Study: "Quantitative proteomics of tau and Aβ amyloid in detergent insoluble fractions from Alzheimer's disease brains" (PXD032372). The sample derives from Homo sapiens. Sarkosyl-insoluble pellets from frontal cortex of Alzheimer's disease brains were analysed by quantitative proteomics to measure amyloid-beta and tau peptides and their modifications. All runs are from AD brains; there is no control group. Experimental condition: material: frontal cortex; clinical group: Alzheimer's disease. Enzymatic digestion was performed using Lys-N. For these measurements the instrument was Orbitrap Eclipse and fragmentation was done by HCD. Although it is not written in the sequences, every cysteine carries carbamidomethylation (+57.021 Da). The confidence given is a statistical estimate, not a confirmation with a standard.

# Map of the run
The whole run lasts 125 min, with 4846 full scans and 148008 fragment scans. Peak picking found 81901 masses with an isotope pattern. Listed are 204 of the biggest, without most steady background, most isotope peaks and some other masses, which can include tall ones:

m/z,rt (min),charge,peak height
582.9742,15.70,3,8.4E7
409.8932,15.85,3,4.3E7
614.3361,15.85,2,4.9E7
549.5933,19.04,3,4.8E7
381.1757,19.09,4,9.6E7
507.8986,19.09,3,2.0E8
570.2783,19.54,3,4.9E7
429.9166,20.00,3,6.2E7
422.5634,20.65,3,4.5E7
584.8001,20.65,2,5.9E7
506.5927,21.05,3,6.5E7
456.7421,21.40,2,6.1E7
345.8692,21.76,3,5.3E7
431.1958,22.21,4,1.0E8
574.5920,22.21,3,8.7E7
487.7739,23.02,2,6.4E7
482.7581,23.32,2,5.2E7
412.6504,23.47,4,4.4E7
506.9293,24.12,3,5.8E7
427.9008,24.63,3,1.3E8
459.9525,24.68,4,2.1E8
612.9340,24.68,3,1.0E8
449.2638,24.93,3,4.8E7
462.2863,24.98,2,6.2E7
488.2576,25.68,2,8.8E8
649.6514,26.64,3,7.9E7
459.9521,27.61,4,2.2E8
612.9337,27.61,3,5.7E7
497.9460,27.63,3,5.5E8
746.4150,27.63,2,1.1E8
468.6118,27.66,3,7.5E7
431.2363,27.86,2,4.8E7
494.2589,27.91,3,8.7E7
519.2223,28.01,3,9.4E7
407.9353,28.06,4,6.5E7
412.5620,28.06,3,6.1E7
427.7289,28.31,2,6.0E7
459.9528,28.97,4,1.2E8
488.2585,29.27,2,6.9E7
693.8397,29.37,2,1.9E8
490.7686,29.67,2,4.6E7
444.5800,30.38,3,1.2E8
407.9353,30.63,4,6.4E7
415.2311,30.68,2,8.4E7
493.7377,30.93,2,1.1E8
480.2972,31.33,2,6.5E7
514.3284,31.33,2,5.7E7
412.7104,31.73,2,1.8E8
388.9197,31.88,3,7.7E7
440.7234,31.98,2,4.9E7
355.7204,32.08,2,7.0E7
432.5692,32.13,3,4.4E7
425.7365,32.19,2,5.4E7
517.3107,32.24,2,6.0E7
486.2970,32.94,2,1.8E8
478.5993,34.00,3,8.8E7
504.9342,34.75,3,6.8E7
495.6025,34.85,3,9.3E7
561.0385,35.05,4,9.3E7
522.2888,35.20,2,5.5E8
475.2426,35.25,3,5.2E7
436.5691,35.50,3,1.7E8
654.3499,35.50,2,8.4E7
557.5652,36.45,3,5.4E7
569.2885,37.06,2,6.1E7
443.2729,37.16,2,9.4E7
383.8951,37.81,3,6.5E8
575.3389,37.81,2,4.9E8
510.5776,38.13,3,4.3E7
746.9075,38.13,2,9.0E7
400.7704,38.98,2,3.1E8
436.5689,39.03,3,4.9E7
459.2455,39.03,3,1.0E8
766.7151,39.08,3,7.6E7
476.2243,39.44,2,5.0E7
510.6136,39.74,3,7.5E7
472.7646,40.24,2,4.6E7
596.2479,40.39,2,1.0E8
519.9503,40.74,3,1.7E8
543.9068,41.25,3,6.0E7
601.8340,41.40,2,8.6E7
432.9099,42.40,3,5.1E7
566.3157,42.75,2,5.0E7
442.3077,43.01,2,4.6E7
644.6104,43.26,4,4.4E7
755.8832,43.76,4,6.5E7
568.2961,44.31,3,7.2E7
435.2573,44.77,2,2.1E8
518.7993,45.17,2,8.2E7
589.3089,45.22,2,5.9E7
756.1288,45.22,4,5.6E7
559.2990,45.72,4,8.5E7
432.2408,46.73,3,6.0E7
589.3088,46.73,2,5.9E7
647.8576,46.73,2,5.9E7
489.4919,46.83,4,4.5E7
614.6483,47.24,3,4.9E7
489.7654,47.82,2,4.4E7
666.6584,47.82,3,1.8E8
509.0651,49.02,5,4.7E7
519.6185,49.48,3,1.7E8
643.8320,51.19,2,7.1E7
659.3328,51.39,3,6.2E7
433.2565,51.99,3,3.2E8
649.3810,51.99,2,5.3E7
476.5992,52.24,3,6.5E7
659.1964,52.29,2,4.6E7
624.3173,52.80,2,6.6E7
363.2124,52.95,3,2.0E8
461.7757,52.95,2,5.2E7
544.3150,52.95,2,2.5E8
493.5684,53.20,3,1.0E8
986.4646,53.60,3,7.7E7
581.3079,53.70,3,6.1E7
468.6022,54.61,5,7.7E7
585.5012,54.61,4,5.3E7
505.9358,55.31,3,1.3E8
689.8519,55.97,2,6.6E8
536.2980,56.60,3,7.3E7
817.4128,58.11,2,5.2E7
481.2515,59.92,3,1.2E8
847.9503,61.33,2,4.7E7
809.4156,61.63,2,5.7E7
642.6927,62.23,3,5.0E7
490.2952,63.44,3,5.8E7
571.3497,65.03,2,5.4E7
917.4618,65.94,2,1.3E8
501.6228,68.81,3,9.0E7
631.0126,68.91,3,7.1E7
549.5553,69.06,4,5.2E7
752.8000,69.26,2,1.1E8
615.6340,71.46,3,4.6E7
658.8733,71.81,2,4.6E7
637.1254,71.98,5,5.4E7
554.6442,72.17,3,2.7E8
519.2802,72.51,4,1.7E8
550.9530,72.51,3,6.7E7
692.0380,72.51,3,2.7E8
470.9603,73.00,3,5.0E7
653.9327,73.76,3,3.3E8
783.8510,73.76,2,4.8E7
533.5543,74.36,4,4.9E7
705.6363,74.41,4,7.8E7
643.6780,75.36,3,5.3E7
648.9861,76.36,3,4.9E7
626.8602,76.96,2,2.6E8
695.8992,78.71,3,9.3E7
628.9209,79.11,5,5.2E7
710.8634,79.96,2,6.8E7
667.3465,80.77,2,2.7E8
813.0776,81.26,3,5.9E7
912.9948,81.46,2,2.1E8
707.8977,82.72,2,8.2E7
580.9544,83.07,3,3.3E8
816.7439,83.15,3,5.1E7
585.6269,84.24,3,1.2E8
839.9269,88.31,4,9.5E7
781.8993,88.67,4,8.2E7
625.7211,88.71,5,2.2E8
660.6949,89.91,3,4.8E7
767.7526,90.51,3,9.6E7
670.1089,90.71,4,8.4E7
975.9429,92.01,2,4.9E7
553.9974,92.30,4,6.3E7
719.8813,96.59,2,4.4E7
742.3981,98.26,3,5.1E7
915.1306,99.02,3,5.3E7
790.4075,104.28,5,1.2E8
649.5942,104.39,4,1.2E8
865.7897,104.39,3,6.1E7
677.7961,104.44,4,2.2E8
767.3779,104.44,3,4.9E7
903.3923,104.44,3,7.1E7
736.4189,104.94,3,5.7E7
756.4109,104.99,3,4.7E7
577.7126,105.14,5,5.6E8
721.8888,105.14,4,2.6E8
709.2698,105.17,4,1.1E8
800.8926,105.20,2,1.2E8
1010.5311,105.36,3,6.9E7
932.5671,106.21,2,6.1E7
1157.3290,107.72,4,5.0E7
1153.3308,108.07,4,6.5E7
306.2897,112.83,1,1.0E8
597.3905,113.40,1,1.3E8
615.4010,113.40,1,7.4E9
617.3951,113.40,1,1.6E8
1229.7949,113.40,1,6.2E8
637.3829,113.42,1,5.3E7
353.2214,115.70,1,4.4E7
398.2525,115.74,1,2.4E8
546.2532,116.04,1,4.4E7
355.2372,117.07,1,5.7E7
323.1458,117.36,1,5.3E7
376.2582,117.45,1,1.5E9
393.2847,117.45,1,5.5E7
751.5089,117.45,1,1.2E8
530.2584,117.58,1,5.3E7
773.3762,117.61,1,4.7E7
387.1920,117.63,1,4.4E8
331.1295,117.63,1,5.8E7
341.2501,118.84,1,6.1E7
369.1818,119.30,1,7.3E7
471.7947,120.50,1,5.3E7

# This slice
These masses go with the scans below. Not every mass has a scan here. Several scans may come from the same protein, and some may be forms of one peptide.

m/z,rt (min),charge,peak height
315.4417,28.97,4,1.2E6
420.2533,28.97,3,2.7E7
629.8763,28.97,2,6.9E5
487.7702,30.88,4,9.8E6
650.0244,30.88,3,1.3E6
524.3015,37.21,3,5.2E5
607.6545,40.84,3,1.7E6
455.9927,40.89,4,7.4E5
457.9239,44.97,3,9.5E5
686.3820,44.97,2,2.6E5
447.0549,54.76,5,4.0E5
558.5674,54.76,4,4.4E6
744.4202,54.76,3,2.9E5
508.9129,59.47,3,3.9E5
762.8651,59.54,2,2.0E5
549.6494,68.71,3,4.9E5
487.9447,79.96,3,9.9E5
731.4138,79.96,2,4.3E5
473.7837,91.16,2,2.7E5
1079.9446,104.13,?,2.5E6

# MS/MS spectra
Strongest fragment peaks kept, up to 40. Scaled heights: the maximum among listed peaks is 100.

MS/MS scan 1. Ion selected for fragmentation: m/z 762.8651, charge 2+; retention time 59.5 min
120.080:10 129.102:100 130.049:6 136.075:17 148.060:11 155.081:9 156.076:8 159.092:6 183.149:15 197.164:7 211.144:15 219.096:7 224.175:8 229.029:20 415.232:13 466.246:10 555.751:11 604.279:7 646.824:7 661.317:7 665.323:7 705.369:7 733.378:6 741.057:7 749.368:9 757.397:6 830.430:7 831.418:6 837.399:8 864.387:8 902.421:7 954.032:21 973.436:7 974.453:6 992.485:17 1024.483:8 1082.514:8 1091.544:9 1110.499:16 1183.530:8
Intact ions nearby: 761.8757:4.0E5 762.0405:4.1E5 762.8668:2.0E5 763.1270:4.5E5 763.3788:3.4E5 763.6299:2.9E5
Fragment ions: 1110.50 b10; 415.23 y3; 555.75 b10(2+); 224.18 b2-H2O; 604.28 b11(2+); 973.44 b9; 159.09 imm W
ID: KICVNGDDAHPLW
Confidence: 0.90

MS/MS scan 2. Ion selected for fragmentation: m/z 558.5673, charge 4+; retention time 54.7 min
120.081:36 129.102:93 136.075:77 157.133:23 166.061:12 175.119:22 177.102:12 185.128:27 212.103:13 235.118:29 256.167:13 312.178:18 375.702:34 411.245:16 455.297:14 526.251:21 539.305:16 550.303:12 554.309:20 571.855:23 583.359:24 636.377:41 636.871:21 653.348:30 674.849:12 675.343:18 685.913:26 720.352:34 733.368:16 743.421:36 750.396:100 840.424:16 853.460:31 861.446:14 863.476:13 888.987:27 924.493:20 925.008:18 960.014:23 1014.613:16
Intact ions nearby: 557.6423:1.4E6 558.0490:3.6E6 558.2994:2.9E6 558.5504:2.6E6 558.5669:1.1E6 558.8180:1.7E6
Fragment ions: 136.08 imm Y; 636.38 y11(2+); 743.42 y13(2+); 853.46 y15(2+); 888.99 y16(2+); 685.91 y12(2+); 583.36 b7; 960.01 y18(2+); 571.86 y10(2+); 924.49 y17(2+); 554.31 prec-NH3(4+); 1014.61 y9; 455.30 b5; 861.45 b9; 256.17 int. ALA; 550.30 y14(3+)
ID: KALAAAGYDVEKNNSRIKLGL
Confidence: 0.85
Close rivals: KALAAAGYDVEKNNSRIKLGI (0.15)
Leucine and isoleucine cannot be told apart here.
Probable co-eluting peptide: KDIDKQYVGFATLPNQVHR/4 at m/z 558.05, with 175.12 y1; 312.18 y2; 411.25 y3; 539.31 y4; 653.35 y5; 750.40 y6

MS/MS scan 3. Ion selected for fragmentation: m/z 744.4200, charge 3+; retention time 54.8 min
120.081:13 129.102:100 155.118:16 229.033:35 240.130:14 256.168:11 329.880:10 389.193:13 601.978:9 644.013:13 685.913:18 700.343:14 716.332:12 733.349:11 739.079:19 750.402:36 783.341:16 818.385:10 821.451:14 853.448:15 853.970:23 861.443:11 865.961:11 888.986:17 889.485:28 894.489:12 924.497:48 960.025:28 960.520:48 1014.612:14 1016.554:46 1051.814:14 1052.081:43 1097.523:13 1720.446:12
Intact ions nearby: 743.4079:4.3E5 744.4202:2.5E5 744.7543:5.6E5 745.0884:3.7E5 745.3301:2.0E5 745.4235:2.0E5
The same neutral mass as scan 2, in a different charge state and at about the same time. Recurring here: that scan's b9, y9, y12(2+), y16(2+), y17(2+) and y18(2+).
Fragment ions: 960.52 b10; 924.50 y17(2+); 1016.55 y19(2+); 1052.08 y20(2+); 960.03 y18(2+); 889.49 y16(2+) M+1; 685.91 y12(2+); 888.99 y16(2+); 1014.61 y9; 256.17 int. ALA; 861.44 b9
ID: KALAAAGYDVEKNNSRIKLGL
Confidence: 0.75
Close rivals: KALAAAGYDVEKNNSRIKLGI (0.10)
Leucine and isoleucine cannot be told apart here.

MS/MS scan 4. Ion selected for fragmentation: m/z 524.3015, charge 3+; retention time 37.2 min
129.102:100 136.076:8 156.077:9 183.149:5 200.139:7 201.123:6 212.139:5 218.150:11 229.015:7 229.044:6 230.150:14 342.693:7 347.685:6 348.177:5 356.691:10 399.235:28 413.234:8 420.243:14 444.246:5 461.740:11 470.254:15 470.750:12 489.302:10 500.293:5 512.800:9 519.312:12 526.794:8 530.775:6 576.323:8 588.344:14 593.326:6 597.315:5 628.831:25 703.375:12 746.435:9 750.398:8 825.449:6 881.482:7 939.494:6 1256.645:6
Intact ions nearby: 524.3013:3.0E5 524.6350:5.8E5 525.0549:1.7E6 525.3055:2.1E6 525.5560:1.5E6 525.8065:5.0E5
Fragment ions: 470.25 b8(2+); 420.24 y4; 519.31 y5; 461.74 b8-NH3(2+); 218.15 y2; 356.69 b6(2+); 746.44 y7; 413.23 b7(2+); 576.32 b10(2+); 526.79 b9(2+); 200.14 y2-H2O; 825.45 b7; 201.12 y2-NH3; 939.49 b8; 347.69 b6-H2O(2+); 597.32 b5-H2O; 348.18 b6-NH3(2+)
ID: KDRQSPINIVTTKA
Confidence: 0.90

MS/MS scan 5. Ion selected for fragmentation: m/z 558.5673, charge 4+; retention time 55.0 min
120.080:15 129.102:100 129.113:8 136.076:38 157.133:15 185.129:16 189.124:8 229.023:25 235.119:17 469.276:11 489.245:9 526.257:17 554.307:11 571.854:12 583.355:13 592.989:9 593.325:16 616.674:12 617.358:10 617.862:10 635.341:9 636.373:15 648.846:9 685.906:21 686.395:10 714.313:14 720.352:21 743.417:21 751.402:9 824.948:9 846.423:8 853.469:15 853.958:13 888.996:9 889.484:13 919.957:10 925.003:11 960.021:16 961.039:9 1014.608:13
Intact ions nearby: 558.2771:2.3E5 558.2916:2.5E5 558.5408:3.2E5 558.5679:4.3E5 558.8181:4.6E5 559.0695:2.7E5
The same precursor as scan 2 and at about the same time. Recurring here: that scan's y9, y10(2+), y11(2+), y12(2+), y13(2+), y15(2+), y16(2+) and y18(2+).
Fragment ions: 136.08 imm Y; 685.91 y12(2+); 743.42 y13(2+); 960.02 y18(2+); 593.33 y16(3+) M+1; 853.47 y15(2+); 636.37 y11(2+); 583.36 b7; 1014.61 y9; 616.67 y17(3+); 571.85 y10(2+); 554.31 prec-NH3(4+); 889.00 y16(2+); 824.95 y14(2+); 592.99 y16(3+); 189.12 y2; 129.11 imm R
ID: KALAAAGYDVEKNNSRIKLGL
Confidence: 0.85
Close rivals: KALAAAGYDVEKNNSRIKLGI (0.15)
Leucine and isoleucine cannot be told apart here.

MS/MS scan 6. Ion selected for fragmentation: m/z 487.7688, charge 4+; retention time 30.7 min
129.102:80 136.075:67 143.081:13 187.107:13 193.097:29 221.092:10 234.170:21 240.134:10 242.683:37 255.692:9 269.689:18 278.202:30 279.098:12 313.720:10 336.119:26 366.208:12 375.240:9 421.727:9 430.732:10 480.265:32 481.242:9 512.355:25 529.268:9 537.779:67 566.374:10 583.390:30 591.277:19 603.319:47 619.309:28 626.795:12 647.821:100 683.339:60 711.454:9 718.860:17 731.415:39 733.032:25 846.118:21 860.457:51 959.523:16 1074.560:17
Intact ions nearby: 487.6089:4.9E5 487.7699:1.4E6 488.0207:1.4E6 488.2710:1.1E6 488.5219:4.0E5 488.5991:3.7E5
Fragment ions: 647.82 y11(2+); 129.10 b2(2+); 537.78 y9(2+); 136.08 imm Y; 683.34 y12(2+); 860.46 y7; 603.32 y5; 731.42 y6; 480.27 y8(2+); 583.39 b6; 193.10 int. GY-CO; 619.31 y10(2+); 336.12 int. GYD; 512.36 b5; 718.86 y13(2+); 1074.56 y9; 959.52 y8; 143.08 int. AA; 279.10 int. YD; 366.21 y6(2+); 430.73 y7(2+); 221.09 int. GY; 529.27 y9-NH3(2+); 421.73 y7-H2O(2+); 711.45 b8
ID: KKALAAAGYDVEKNNSRI
Confidence: 0.99

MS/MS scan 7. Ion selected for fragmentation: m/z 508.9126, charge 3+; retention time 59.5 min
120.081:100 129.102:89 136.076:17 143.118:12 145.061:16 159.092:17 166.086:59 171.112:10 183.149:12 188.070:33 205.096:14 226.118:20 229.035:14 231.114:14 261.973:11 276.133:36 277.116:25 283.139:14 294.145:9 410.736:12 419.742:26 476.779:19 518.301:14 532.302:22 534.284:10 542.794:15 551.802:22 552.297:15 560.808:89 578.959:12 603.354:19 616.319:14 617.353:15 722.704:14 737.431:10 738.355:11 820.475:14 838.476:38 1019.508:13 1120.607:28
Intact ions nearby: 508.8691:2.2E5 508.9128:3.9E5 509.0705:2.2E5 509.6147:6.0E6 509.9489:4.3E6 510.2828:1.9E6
Fragment ions: 159.09 imm W; 552.30 y4; 205.10 y1; 738.36 y6; 534.28 y4-H2O
ID: KICVNGDDAHPLW
Confidence: 0.90

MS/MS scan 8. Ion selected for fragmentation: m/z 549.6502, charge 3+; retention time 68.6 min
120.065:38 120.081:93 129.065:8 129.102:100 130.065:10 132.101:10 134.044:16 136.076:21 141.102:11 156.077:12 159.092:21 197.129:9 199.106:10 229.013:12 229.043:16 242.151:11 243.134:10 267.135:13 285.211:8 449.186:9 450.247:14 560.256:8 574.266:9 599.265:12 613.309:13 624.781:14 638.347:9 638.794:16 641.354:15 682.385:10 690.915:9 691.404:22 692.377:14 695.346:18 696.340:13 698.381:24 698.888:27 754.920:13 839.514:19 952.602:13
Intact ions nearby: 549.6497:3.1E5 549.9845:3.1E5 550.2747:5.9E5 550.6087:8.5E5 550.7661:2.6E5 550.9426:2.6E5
Fragment ions: 120.08 imm F; 120.07 y1; 159.09 imm W; 839.51 b9; 695.35 y5; 267.14 y2; 952.60 b10; 682.39 b13-NH3(2+); 690.92 b13(2+)
ID: KGKGILGNAIKWNFT
Confidence: 0.90

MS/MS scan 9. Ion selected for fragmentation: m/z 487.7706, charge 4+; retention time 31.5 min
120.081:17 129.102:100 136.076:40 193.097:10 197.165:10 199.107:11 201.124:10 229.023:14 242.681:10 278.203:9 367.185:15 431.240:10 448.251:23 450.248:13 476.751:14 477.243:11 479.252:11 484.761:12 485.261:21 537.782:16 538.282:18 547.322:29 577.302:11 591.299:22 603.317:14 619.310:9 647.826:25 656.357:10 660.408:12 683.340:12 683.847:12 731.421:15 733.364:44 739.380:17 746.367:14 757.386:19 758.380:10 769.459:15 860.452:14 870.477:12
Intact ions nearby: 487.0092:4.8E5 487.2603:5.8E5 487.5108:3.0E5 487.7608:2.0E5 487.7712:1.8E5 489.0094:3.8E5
The same precursor as scan 6. Shared peaks include that scan's b2(2+), y5, y6, y7, y9(2+), y10(2+), y11(2+) and y12(2+).
Fragment ions: 129.10 b2(2+); 136.08 imm Y; 647.83 y11(2+); 538.28 y9(2+) M+1; 537.78 y9(2+); 731.42 y6; 603.32 y5; 860.45 y7; 683.85 y12(2+) M+1; 683.34 y12(2+); 619.31 y10(2+)
ID: KKALAAAGYDVEKNNSRI
Confidence: 0.90

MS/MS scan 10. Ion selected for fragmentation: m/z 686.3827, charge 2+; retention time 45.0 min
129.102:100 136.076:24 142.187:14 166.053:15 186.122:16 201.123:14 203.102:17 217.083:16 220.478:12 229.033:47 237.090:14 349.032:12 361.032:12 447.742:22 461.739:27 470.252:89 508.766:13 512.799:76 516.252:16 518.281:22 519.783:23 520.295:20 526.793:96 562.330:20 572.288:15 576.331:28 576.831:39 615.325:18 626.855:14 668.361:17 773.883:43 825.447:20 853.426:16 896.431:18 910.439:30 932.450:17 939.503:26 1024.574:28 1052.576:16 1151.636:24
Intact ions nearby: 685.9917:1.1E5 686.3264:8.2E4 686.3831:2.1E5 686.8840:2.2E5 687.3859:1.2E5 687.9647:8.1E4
Compared with scan 4, this peptide measures about 199.13 Da lighter. Recurring here: that scan's b7, b8, b8(2+), b9(2+) and b10(2+).
Fragment ions: 526.79 b9(2+); 470.25 b8(2+); 576.83 b10(2+) M+1; 576.33 b10(2+); 461.74 b8-NH3(2+); 939.50 b8; 1151.64 b10; 518.28 b9-NH3(2+); 825.45 b7; 615.33 b5; 203.10 y2-H2O; 1052.58 b9; 626.86 b11(2+)
ID: KDRQSPINIVTT
Confidence: 0.99

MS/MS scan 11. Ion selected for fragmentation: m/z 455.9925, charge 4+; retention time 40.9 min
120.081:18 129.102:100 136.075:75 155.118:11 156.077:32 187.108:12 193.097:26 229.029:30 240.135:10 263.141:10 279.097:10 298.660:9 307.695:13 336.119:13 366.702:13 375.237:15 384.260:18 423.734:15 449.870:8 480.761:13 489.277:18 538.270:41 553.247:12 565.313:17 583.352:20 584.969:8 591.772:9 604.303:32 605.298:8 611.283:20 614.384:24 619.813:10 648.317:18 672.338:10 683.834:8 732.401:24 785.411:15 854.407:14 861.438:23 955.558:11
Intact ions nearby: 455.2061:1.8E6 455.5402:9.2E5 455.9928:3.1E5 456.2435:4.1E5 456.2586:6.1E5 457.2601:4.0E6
Against scan 2, this peptide measures about 410.30 Da lighter. Recurring here: scan 2's b7 and b9. Shifted by that mass, divided by the ion's charge: scan 2's y9 to 604.30 (y5 here), y10(2+) to 366.70 (y6(2+) here), y13(2+) to 538.27 (y9(2+) here), y15(2+) to 648.32 (y11(2+) here), y16(2+) to 683.83 (y12(2+) here).
Fragment ions: 136.08 imm Y; 538.27 y9(2+); 604.30 y5; 732.40 y6; 861.44 b9; 583.35 b7; 611.28 y10-NH3(2+); 489.28 y4; 648.32 y11(2+); 384.26 b4; 375.24 y3; 480.76 b10(2+); 336.12 int. GYD; 366.70 y6(2+); 619.81 y10(2+); 279.10 int. YD; 683.83 y12(2+)
ID: KALAAAGYDVEKN(deam)NSRI
Confidence: 0.90
Close rivals: KALAAAGYDVEKNN(deam)SRI (0.10)
Localization is not certain.

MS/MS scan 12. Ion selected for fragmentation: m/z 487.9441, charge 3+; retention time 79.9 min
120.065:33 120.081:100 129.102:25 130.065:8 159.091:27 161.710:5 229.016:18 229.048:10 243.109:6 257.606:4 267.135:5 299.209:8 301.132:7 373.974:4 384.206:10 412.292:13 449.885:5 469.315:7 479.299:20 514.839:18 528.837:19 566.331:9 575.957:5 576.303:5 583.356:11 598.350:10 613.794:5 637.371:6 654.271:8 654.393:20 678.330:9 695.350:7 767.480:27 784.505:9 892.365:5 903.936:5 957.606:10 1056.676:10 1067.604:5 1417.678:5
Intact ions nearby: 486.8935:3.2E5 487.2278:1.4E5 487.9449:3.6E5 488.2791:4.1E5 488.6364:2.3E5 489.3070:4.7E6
Against scan 8, the neutral mass is about 185.12 Da lighter. Recurring here: scan 8's y1, y2 and y5. Moved by the same mass, divided by the ion's charge: scan 8's b9 to 654.39 (b7 here), b10 to 767.48 (b8 here), b13(2+) to 598.35 (b11(2+) here).
Fragment ions: 120.08 imm F; 120.07 y1; 159.09 imm W; 767.48 b8; 654.39 b7; 412.29 b4; 583.36 b6; 598.35 b11(2+); 566.33 b6-NH3; 678.33 y5-NH3; 299.21 b3; 469.32 b5; 695.35 y5; 301.13 int. WN; 243.11 int. GNA; 637.37 b7-NH3; 267.14 y2
ID: KGILGNAIKWNFT
Confidence: 0.99

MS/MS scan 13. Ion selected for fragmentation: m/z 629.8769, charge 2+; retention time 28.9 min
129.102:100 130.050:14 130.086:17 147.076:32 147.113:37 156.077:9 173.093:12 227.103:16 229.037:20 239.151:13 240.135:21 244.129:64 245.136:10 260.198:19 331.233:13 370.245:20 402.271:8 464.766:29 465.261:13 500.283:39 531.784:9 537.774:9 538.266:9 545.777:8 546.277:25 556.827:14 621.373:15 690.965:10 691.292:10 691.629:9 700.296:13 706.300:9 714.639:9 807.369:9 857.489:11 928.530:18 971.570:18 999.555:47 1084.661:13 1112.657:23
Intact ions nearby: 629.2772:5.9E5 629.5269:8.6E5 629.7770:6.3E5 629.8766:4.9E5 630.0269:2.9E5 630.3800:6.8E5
Fragment ions: 129.10 y1-H2O; 244.13 int. SGV; 999.56 b10; 500.28 b10(2+); 147.11 y1; 464.77 b9(2+); 1112.66 b11; 240.14 b2-H2O; 260.20 y2; 971.57 a10; 928.53 b9; 130.09 y1-NH3; 621.37 prec-NH3(2+); 556.83 b11(2+); 331.23 y3; 857.49 b8; 402.27 y4
ID: KERSGVSLAALK
Confidence: 0.90

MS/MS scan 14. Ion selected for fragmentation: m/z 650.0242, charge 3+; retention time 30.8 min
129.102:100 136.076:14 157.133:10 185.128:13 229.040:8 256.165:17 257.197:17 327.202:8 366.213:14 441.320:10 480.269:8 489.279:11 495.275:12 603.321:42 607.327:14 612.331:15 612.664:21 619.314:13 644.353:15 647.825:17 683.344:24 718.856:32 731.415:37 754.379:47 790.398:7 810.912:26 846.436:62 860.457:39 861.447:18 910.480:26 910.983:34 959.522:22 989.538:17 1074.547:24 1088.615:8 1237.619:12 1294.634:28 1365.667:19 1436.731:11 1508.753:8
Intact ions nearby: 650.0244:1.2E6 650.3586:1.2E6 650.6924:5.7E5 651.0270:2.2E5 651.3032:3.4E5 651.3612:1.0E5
The same neutral mass as scan 9, at another charge. Recurring here: that scan's b2(2+), y5, y6, y7, y10(2+), y11(2+) and y12(2+).
Fragment ions: 129.10 b2(2+); 846.44 y16(2+); 754.38 y14(2+); 603.32 y5; 860.46 y7; 731.42 y6; 910.98 y17(2+) M+1; 718.86 y13(2+); 1294.63 y11; 810.91 y15(2+); 910.48 y17(2+); 683.34 y12(2+); 1074.55 y9; 959.52 y8; 1365.67 y12; 647.83 y11(2+); 257.20 b2; 989.54 b10; 256.17 int. ALA; 644.35 prec-NH3(3+); 136.08 imm Y; 366.21 y6(2+); 607.33 y17(3+); 185.13 int. AL; 619.31 y10(2+); 1237.62 y10; 495.28 b10(2+); 489.28 y4; 1436.73 y13; 157.13 int. AL-CO; 441.32 b4; 480.27 y8(2+); 1088.62 b11; 327.20 int. ALAA
ID: KKALAAAGYDVEKNNSRI
Confidence: 0.99

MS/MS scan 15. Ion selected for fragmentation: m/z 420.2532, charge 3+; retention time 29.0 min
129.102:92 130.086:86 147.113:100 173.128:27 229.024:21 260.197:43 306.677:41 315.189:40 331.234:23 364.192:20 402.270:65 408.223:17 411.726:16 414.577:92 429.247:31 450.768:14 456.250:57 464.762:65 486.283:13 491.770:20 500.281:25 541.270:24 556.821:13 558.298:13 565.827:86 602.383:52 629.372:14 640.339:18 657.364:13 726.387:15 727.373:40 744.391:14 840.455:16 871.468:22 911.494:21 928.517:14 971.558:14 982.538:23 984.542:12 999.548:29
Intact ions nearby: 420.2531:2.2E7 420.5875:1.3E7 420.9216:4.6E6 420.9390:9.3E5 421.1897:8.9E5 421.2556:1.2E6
The same neutral mass as scan 13, in a different charge state and at about the same time. Recurring here: scan 13's b9(2+), b10, b10(2+), b11(2+), y1, y2, y3 and y4.
Fragment ions: 147.11 y1; 414.58 prec-NH3(3+); 129.10 y1-H2O; 565.83 y11(2+); 130.09 y1-NH3; 402.27 y4; 464.76 b9(2+); 456.25 b9-NH3(2+); 602.38 y6; 260.20 y2; 727.37 b7-NH3; 429.25 b8(2+); 999.55 b10; 500.28 b10(2+); 541.27 b5-NH3; 982.54 b10-NH3; 331.23 y3; 911.49 b9-NH3; 364.19 b7-NH3(2+); 491.77 b10-NH3(2+); 640.34 b6-NH3; 840.46 b8-NH3; 726.39 b7-H2O; 971.56 a10; 744.39 b7; 629.37 a6; 928.52 b9; 558.30 b5; 657.36 b6; 556.82 b11(2+)
ID: KERSGVSLAALK
Confidence: 0.99

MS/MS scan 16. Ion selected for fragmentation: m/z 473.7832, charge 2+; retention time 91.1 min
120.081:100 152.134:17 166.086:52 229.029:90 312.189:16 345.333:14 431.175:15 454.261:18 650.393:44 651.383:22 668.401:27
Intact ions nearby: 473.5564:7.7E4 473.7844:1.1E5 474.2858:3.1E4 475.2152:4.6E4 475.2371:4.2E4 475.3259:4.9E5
Fragment ions: 120.08 imm F; 166.09 y1; 650.39 b6-H2O; 668.40 b6; 651.38 b6-NH3; 454.26 b4; 312.19 int. PLT
ID: KDLPLTLF
Confidence: 0.90

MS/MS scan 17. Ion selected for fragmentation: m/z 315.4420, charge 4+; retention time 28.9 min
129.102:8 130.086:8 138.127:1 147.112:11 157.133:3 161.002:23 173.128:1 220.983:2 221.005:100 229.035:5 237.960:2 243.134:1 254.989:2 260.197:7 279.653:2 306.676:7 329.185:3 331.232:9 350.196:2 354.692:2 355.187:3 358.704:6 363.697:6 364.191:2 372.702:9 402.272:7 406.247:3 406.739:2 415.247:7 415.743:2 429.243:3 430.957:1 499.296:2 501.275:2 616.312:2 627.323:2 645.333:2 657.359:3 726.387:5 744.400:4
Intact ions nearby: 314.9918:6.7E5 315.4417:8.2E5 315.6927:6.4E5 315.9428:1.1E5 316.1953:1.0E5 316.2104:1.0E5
The same neutral mass as scan 13, in a different charge state and at about the same time. Recurring here: scan 13's y1, y2, y3 and y4.
Fragment ions: 147.11 y1; 331.23 y3; 372.70 b7(2+); 129.10 y1-H2O; 130.09 y1-NH3; 402.27 y4; 260.20 y2; 363.70 b7-H2O(2+); 726.39 b7-H2O; 744.40 b7; 329.19 b6(2+); 657.36 b6; 429.24 b8(2+); 279.65 b5(2+); 501.28 b4; 364.19 b7-NH3(2+)
ID: KERSGVSLAALK
Confidence: 0.99

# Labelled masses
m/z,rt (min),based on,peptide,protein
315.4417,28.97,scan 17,KERSGVSLAALK,H1-4 (or a close relative)
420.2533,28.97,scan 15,KERSGVSLAALK,H1-4 (or a close relative)
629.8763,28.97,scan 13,KERSGVSLAALK,H1-4 (or a close relative)
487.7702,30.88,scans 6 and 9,KKALAAAGYDVEKNNSRI,H1-4 (or a close relative)
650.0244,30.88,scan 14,KKALAAAGYDVEKNNSRI,H1-4 (or a close relative)
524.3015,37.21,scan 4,KDRQSPINIVTTKA,CA4
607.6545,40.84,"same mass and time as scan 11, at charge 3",KALAAAGYDVEKN(deam)NSRI (site uncertain),H1-4 (or a close relative)
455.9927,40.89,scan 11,KALAAAGYDVEKN(deam)NSRI (site uncertain),H1-4 (or a close relative)
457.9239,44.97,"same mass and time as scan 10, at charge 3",KDRQSPINIVTT,CA4
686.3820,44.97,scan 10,KDRQSPINIVTT,CA4
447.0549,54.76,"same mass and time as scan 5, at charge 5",KALAAAGYDVEKNNSRIKLGL,H1-4 (or a close relative)
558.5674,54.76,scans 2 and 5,KALAAAGYDVEKNNSRIKLGL,H1-4 (or a close relative)
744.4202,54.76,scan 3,KALAAAGYDVEKNNSRIKLGL (I or L uncertain),H1-4 (or a close relative)
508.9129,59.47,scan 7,KICVNGDDAHPLW,GPX4
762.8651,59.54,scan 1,KICVNGDDAHPLW,GPX4
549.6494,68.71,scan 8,KGKGILGNAIKWNFT,GPX4
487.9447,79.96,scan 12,KGILGNAIKWNFT,GPX4
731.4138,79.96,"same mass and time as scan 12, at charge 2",KGILGNAIKWNFT,GPX4
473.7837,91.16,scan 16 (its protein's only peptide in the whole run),KDLPLTLF,RBKS (rests on one peptide)
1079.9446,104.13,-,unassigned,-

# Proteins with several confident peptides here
- Scans 1, 7, 8 and 12: 3 peptides of Phospholipid hydroperoxide glutathione peroxidase GPX4 (GPX4, P36969). These scans cover residues 132-144 and 152-166 of its 197 residues.
- Scans 2, 3, 5, 6, 9, 11, 13, 14, 15 and 17: 4 peptides of Histone H1.4 (H1-4, P10412). These scans cover residues 52-84 of its 219 residues. Each could also come from a close relative.
- Scans 4 and 10: 2 peptides of Carbonic anhydrase 4 (CA4, P22748). These scans cover residues 48-61 of its 312 residues.